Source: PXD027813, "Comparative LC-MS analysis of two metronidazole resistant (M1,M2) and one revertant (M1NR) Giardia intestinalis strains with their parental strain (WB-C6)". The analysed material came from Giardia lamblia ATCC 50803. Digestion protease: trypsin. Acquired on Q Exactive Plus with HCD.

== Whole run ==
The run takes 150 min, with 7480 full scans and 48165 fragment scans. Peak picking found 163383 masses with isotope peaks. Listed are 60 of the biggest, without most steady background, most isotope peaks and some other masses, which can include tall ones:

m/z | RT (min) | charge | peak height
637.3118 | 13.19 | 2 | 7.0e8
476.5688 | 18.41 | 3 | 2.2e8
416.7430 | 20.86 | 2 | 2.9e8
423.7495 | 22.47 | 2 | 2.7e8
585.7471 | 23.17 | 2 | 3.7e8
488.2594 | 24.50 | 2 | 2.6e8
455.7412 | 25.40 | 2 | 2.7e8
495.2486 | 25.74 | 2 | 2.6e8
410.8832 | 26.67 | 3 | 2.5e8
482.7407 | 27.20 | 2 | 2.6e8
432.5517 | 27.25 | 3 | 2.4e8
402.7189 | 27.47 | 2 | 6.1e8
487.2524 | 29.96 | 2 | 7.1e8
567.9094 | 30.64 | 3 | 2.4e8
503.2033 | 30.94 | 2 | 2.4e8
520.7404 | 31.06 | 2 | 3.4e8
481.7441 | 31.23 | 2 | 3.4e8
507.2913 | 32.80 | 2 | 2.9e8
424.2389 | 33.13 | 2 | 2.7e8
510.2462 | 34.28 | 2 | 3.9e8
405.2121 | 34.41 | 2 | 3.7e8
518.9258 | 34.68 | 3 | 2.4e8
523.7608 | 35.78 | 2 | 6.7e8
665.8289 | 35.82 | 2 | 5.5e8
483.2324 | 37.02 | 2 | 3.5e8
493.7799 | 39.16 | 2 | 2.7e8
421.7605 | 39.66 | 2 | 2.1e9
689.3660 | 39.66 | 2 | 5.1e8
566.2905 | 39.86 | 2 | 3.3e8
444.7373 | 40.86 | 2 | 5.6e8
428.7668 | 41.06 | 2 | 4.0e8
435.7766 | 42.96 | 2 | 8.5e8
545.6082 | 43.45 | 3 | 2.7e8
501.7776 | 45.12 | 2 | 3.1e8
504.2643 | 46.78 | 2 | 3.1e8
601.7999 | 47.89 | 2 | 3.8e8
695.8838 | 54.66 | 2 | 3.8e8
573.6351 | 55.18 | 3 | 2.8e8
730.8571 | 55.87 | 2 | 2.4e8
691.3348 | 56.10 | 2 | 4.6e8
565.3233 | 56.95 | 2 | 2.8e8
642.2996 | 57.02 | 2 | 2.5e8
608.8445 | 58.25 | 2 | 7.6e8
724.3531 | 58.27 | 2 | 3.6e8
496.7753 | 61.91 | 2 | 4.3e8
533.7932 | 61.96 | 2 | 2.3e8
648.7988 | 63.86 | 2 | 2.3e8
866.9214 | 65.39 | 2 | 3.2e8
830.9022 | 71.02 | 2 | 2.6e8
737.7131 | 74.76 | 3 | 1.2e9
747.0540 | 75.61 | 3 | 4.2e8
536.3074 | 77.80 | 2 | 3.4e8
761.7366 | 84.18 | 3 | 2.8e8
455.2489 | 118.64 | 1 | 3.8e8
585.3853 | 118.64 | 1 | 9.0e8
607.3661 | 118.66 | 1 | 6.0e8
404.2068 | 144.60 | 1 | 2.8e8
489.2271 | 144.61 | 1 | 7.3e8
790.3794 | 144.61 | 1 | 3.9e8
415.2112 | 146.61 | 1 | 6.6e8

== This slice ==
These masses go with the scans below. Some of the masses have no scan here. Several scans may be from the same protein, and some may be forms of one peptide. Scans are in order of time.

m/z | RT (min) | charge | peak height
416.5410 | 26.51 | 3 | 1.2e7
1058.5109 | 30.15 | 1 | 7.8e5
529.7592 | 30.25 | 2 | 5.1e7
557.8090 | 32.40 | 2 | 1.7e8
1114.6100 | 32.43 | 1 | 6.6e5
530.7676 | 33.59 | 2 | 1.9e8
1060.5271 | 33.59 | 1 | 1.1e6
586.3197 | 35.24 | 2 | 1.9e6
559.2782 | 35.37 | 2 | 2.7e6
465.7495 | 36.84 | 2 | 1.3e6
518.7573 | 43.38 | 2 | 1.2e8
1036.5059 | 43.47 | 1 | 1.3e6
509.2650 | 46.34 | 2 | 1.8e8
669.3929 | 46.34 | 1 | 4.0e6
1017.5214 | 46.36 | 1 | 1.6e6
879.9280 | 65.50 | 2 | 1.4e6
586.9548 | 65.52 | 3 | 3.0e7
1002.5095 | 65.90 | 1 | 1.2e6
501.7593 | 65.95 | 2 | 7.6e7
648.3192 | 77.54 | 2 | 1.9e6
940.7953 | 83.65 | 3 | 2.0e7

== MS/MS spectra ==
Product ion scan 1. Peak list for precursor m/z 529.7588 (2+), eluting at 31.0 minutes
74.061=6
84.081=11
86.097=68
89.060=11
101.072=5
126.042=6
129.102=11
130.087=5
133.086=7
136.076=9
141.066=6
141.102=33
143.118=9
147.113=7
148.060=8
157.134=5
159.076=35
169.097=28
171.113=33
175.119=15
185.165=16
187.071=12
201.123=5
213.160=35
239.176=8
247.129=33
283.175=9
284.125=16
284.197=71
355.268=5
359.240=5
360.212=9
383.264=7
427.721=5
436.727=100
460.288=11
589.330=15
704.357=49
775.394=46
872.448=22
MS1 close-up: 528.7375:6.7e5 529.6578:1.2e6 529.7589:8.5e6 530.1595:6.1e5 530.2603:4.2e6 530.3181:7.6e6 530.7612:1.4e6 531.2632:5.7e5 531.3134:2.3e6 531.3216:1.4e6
Matched peaks: 74.06 = imm. T, 86.10 = imm. L/I, 141.10 = internal AP-28, 159.08 = a2, 169.10 = internal AP, 175.12 = y1, 187.07 = b2, 284.13 = b3, 359.24 = y3, 427.72 = y8-18(2+), 436.73 = y8(2+), 460.29 = y4, 589.33 = y5, 704.36 = y6, 775.39 = y7, 872.45 = y8
Ranked matches: {"DAPADETAIR": "very high, 99%"}
From: Axoneme-associated protein GASP-180 (GL50803_0061565, A0A644EY22)

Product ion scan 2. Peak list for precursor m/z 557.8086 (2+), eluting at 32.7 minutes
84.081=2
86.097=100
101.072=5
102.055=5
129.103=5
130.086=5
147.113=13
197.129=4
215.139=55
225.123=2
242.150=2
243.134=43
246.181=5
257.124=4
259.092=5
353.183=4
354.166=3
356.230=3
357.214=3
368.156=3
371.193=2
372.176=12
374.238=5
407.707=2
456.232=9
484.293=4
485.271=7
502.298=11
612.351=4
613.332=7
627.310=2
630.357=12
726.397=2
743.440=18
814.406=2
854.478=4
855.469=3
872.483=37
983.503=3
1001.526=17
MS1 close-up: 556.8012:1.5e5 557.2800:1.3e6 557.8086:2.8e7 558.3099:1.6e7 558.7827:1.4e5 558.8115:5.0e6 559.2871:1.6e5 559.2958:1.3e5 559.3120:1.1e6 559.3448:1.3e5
Matched peaks: 84.08 = imm. K-17, 86.10 = imm. L/I, 101.07 = imm. Q, 102.06 = imm. E, 129.10 = y1-18, 130.09 = y1-17, 147.11 = y1, 215.14 = a2, 225.12 = b2-18, 242.15 = internal LQ, 243.13 = b2, 246.18 = y2, 257.12 = internal QQ, 259.09 = internal EE, 353.18 = internal ELQ-18, 354.17 = b3-18, 356.23 = y3-18, 357.21 = y3-17, 371.19 = internal ELQ, 372.18 = b3, 374.24 = y3, 485.27 = y4-17, 502.30 = y4, 613.33 = y5-17, 630.36 = y5, 743.44 = y6, 854.48 = y7-18, 872.48 = y7, 1001.53 = y8
Ranked matches: {"IEELQQQVK": "very high, 99%"}
From: Axoneme-associated protein GASP-180 (GL50803_0061565, A0A644EY22)

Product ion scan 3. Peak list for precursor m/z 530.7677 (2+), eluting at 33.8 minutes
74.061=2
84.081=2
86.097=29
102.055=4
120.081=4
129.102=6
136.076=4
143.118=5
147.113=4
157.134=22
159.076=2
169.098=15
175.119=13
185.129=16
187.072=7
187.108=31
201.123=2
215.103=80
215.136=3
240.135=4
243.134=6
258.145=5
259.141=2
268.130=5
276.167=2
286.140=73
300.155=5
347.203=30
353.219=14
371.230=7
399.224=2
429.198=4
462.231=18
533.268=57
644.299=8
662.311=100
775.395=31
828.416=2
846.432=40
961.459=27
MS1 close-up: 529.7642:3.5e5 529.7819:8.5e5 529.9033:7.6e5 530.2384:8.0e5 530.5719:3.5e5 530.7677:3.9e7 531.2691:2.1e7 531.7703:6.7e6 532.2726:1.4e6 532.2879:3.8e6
Matched peaks: 74.06 = imm. T, 86.10 = imm. L/I, 102.06 = imm. E, 157.13 = internal AL-28, 159.08 = internal DA-28, 175.12 = y1, 185.13 = internal AL, 187.07 = internal DA, 187.11 = a2, 215.10 = b2, 243.13 = internal LE, 258.15 = a3, 259.14 = y2-17, 268.13 = b3-18, 276.17 = y2, 286.14 = b3, 300.16 = internal DAL, 347.20 = y3, 371.23 = a4, 399.22 = b4, 429.20 = internal DALE, 462.23 = y4, 533.27 = y5, 644.30 = y6-18, 662.31 = y6, 775.40 = y7, 828.42 = y8-18, 846.43 = y8, 961.46 = y9
Ranked matches: {"VDALEADATR": "very high, 98%"}
From: Axoneme-associated protein GASP-180 (GL50803_0061565, A0A644EY22)

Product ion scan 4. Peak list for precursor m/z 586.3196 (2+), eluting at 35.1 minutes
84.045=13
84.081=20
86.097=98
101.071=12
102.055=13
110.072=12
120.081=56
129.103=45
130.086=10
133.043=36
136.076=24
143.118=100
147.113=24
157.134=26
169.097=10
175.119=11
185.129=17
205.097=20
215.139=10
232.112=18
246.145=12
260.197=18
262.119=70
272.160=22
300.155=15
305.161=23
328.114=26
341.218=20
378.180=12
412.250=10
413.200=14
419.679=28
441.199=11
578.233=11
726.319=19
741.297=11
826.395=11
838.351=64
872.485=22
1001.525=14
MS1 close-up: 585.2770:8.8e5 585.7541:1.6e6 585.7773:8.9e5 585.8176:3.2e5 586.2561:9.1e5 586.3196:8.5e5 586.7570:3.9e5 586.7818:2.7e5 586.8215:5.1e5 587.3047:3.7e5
Matched peaks: 84.05 = imm. E-18, 84.08 = imm. K-17, 86.10 = imm. L/I, 101.07 = imm. Q, 102.06 = imm. E, 129.10 = y1-18, 130.09 = y1-17, 143.12 = a1, 147.11 = y1, 272.16 = a2, 300.16 = b2, 872.49 = y7, 1001.53 = y8
Ranked matches: {"(cam)-IEELQQQVK": "very low, 35%", "none of these": "moderate, 65%"}
From: Axoneme-associated protein GASP-180 (GL50803_0061565, A0A644EY22), if the peptide is right

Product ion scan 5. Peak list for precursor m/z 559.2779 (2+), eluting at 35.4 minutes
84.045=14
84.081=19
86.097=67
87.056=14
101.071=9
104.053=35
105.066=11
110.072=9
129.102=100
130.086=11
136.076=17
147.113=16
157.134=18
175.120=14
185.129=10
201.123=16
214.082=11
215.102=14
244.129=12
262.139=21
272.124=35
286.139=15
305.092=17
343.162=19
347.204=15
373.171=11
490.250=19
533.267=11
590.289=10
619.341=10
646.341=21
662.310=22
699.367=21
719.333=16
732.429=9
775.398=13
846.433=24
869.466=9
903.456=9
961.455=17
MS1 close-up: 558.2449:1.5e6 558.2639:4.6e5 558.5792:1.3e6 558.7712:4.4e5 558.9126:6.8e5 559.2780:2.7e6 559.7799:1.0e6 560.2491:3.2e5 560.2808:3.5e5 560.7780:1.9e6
Relative to scan 3, the neutral mass is about 57.02 Da heavier. Shared peaks include scan 3's y1, y3, y5, y6, y7, y8 and y9. Moved by the same mass: that scan's b2 to 272.12, b3 to 343.16.
Matched peaks: 84.05 = imm. E-18, 86.10 = imm. L/I, 129.10 = a1, 157.13 = internal AL-28, 175.12 = y1, 185.13 = internal AL, 244.13 = a2, 272.12 = b2, 343.16 = b3, 347.20 = y3, 533.27 = y5, 662.31 = y6, 775.40 = y7, 846.43 = y8, 961.46 = y9
Ranked matches: {"(cam)-VDALEADATR": "moderate, 80%", "none of these": "very low, 20%"}
From: Axoneme-associated protein GASP-180 (GL50803_0061565, A0A644EY22), if the peptide is right

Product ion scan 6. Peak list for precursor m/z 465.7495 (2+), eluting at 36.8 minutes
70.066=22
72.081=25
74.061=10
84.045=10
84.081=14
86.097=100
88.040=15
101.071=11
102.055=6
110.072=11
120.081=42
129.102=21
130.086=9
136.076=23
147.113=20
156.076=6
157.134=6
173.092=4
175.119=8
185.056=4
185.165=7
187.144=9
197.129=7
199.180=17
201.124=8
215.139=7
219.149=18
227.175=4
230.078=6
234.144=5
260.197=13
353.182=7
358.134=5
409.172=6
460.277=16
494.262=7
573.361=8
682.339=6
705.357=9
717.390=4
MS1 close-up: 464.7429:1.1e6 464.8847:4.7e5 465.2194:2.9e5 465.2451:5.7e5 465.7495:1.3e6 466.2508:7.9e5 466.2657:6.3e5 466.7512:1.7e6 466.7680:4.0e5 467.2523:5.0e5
Matched peaks: 84.05 = imm. E-18, 84.08 = imm. K-17, 86.10 = imm. L/I, 88.04 = a1, 101.07 = imm. Q, 102.06 = imm. E, 129.10 = y1-18, 130.09 = y1-17, 147.11 = y1, 230.08 = b2, 260.20 = y2, 358.13 = b3, 460.28 = y4, 573.36 = y5
Ranked matches: {"DNQIAELK": "very high, 99%"}
From: Axoneme-associated protein GASP-180 (GL50803_0061565, A0A644EY22)

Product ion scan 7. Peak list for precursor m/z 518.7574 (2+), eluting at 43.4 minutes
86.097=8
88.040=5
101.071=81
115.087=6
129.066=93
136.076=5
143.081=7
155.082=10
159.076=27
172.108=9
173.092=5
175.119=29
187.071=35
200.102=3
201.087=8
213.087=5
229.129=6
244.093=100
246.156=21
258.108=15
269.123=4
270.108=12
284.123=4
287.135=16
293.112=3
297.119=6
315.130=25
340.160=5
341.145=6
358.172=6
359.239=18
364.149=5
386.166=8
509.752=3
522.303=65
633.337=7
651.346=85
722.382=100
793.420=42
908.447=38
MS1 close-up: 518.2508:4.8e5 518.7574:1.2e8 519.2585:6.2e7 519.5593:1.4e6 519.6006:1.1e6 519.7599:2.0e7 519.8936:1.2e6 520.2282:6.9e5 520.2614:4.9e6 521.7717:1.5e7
Matched peaks: 86.10 = imm. L/I, 88.04 = imm. D, 101.07 = a2, 115.09 = internal AA-28, 129.07 = b2, 136.08 = imm. Y, 143.08 = internal AA, 159.08 = internal AD-28, 173.09 = internal AE-28, 175.12 = y1, 187.07 = internal AD, 201.09 = internal AE, 229.13 = y2-17, 244.09 = b3, 246.16 = y2, 258.11 = internal ADA, 287.14 = a4, 293.11 = internal EY, 297.12 = b4-18, 315.13 = b4, 358.17 = a5, 359.24 = y3, 364.15 = internal AEY, 386.17 = b5, 509.75 = precursor-18(2+), 522.30 = y4, 633.34 = y5-18, 651.35 = y5, 722.38 = y6, 793.42 = y7, 908.45 = y8
Ranked matches: {"GADAAEYLAR": "very high, 99%"}
From: Axoneme-associated protein GASP-180 (GL50803_0061565, A0A644EY22)

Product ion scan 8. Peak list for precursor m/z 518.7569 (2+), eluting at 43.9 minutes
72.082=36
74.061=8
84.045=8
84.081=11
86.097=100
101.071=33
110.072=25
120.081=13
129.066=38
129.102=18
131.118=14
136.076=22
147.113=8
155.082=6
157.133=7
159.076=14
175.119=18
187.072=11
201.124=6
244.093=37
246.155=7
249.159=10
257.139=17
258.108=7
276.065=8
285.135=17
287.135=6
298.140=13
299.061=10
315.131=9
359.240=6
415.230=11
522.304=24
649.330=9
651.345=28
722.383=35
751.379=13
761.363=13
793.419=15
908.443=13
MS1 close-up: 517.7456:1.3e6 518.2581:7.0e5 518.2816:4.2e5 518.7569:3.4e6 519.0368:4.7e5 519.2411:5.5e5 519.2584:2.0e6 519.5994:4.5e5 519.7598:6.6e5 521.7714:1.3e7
Same precursor as scan 7. Recurring here: that scan's y1, y2, y3, y4, y5, y6, y7 and y8.
Matched peaks: 84.05 = imm. E-18, 86.10 = imm. L/I, 101.07 = a2, 129.07 = b2, 136.08 = imm. Y, 159.08 = internal AD-28, 175.12 = y1, 187.07 = internal AD, 244.09 = b3, 246.16 = y2, 258.11 = internal ADA, 287.14 = a4, 315.13 = b4, 359.24 = y3, 522.30 = y4, 651.35 = y5, 722.38 = y6, 793.42 = y7, 908.44 = y8
Ranked matches: {"GADAAEYLAR": "very high, 99%"}
From: Axoneme-associated protein GASP-180 (GL50803_0061565, A0A644EY22)

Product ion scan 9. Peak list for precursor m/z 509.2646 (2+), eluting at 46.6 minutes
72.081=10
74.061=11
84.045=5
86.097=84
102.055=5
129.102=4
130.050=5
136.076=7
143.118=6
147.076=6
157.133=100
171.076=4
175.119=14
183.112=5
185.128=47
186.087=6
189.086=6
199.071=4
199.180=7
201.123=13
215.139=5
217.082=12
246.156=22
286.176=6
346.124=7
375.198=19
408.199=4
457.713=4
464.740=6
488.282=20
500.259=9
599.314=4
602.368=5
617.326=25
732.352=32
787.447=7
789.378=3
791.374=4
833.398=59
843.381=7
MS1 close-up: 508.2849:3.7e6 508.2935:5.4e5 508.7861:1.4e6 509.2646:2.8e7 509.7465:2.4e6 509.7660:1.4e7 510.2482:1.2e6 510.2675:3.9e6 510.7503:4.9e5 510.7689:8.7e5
Matched peaks: 74.06 = imm. T, 84.05 = imm. E-18, 86.10 = imm. L/I, 102.06 = imm. E, 157.13 = a2, 175.12 = y1, 185.13 = b2, 189.09 = internal TD-28, 199.07 = internal TD-18, 215.14 = internal LT, 217.08 = internal TD, 246.16 = y2, 286.18 = b3, 346.12 = internal TDE, 375.20 = y3, 408.20 = y7-18(2+), 464.74 = y8-18(2+), 488.28 = y4, 500.26 = precursor-18(2+), 599.31 = y5-18, 617.33 = y5, 732.35 = y6, 833.40 = y7
Ranked matches: {"ALTDEIEAR": "very high, 99%"}
From: Axoneme-associated protein GASP-180 (GL50803_0061565, A0A644EY22)

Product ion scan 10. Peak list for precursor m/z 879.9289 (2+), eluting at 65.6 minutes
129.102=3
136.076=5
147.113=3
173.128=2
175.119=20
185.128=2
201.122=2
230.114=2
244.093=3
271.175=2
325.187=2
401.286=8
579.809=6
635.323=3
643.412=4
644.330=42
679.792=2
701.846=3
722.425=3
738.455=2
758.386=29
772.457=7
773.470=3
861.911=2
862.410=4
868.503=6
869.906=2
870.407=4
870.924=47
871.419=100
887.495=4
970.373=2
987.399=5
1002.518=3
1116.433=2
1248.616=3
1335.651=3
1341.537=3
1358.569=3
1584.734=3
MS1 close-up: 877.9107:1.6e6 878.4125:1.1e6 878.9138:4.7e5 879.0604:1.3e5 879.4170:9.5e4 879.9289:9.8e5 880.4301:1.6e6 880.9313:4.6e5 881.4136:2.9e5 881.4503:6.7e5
Matched peaks: 175.12 = y1, 244.09 = b2, 271.18 = y2-17, 401.29 = y3, 579.81 = y9(2+), 635.32 = y10-18(2+), 643.41 = y5, 644.33 = y10(2+), 679.79 = b11(2+), 701.85 = y11(2+), 758.39 = y12(2+), 772.46 = y6, 870.92 = precursor-18(2+), 871.42 = precursor-17(2+), 970.37 = b8-17, 987.40 = b8, 1002.52 = y8, 1116.43 = b9, 1341.54 = b11-17, 1358.57 = b11, 1584.73 = b13
Ranked matches: {"QDIDERDDEIELLR": "very high, 99%"}
From: Axoneme-associated protein GASP-180 (GL50803_0061565, A0A644EY22)

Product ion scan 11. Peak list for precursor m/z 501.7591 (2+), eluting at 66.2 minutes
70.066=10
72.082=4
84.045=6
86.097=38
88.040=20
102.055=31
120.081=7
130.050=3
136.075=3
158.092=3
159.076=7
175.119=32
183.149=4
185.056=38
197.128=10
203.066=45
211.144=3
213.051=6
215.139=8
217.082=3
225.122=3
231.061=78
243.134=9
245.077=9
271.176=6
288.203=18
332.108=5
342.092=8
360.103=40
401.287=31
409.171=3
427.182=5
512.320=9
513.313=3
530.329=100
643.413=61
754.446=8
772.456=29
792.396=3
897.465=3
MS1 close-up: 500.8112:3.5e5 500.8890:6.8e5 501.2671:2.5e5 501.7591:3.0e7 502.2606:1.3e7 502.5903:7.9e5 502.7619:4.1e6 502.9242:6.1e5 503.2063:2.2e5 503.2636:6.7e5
Relative to scan 10, this peptide measures about 756.34 Da lighter. Shared peaks include scan 10's y1, y3, y5 and y6. Moved by the same mass: that scan's b8 to 231.06 (b2 here), b9 to 360.10 (b3 here).
Matched peaks: 84.05 = imm. E-18, 86.10 = imm. L/I, 88.04 = a1, 102.06 = imm. E, 158.09 = y1-17, 175.12 = y1, 203.07 = a2, 213.05 = b2-18, 215.14 = internal EI-28, 217.08 = internal DE-28, 225.12 = internal EI-18, 231.06 = b2, 243.13 = internal EI, 245.08 = internal DE, 271.18 = y2-17, 288.20 = y2, 332.11 = a3, 342.09 = b3-18, 360.10 = b3, 401.29 = y3, 512.32 = y4-18, 530.33 = y4, 643.41 = y5, 754.45 = y6-18, 772.46 = y6
Ranked matches: {"DDEIELLR": "very high, 99%"}
From: Axoneme-associated protein GASP-180 (GL50803_0061565, A0A644EY22)

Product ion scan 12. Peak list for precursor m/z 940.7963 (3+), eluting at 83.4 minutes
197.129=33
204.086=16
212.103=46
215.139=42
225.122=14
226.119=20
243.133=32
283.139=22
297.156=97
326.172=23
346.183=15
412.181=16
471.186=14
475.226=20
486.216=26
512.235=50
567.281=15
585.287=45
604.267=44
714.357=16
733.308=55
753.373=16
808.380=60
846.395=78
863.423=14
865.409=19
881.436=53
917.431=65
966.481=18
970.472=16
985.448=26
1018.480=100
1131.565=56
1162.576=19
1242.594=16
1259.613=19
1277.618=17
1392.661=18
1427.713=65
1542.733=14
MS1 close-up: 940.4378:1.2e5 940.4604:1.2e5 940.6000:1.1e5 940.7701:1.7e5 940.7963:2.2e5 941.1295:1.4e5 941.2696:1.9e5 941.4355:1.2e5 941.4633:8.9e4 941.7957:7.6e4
Matched peaks: 197.13 = internal PV, 215.14 = a2, 225.12 = b2-18, 226.12 = internal QP, 243.13 = b2, 297.16 = internal PAQ, 326.17 = internal PVE, 346.18 = y3, 412.18 = internal DPAQ, 475.23 = y4, 512.24 = internal PVEAD, 567.28 = b6-18, 585.29 = b6, 604.27 = y5, 714.36 = y13(2+), 733.31 = y6, 753.37 = b8, 846.40 = y7, 863.42 = b9-18, 881.44 = b9, 917.43 = y8, 1018.48 = y9, 1131.57 = y10, 1242.59 = y11-17, 1259.61 = y11, 1392.66 = b14, 1427.71 = y13, 1542.73 = y14
Ranked matches: {"ELVDGAPAQPVEADPAQLTALEEENGR with an M+1 precursor": "very high, 99%"}
From: Axoneme-associated protein GASP-180 (GL50803_0061565, A0A644EY22)

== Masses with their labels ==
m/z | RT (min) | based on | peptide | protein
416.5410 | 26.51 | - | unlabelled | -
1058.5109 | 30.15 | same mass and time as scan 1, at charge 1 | DAPADETAIR | Axoneme-associated protein GASP-180 (A0A644EY22)
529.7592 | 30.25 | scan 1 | DAPADETAIR | Axoneme-associated protein GASP-180 (A0A644EY22)
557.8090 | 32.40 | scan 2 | IEELQQQVK | Axoneme-associated protein GASP-180 (A0A644EY22)
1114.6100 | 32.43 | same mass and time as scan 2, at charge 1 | IEELQQQVK | Axoneme-associated protein GASP-180 (A0A644EY22)
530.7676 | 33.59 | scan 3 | VDALEADATR | Axoneme-associated protein GASP-180 (A0A644EY22)
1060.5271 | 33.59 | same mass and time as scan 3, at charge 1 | VDALEADATR | Axoneme-associated protein GASP-180 (A0A644EY22)
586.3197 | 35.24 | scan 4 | (cam)-IEELQQQVK (only a guess) | Axoneme-associated protein GASP-180 (A0A644EY22), if the peptide is right
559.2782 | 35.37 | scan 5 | (cam)-VDALEADATR (uncertain) | Axoneme-associated protein GASP-180 (A0A644EY22), if the peptide is right
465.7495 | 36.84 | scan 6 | DNQIAELK | Axoneme-associated protein GASP-180 (A0A644EY22)
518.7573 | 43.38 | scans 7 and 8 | GADAAEYLAR | Axoneme-associated protein GASP-180 (A0A644EY22)
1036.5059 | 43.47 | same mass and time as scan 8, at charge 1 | GADAAEYLAR | Axoneme-associated protein GASP-180 (A0A644EY22)
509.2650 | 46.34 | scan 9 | ALTDEIEAR | Axoneme-associated protein GASP-180 (A0A644EY22)
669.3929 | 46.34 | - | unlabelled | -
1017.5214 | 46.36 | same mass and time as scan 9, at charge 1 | ALTDEIEAR | Axoneme-associated protein GASP-180 (A0A644EY22)
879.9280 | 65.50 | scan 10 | QDIDERDDEIELLR | Axoneme-associated protein GASP-180 (A0A644EY22)
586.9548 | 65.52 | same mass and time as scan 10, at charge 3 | QDIDERDDEIELLR | Axoneme-associated protein GASP-180 (A0A644EY22)
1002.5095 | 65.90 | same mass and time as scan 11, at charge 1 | DDEIELLR | Axoneme-associated protein GASP-180 (A0A644EY22)
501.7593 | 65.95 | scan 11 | DDEIELLR | Axoneme-associated protein GASP-180 (A0A644EY22)
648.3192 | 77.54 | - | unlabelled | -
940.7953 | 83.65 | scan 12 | ELVDGAPAQPVEADPAQLTALEEENGR with an M+1 precursor | Axoneme-associated protein GASP-180 (A0A644EY22)

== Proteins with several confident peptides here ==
- Scans 1, 2, 3, 6, 7, 8, 9, 10, 11 and 12: 9 peptides of Axoneme-associated protein GASP-180 (GL50803_0061565, A0A644EY22). These scans cover residues 556-569, 586-614, 622-631 and 639-682 of its 1627 residues. Scans 4 and 5 may belong here too.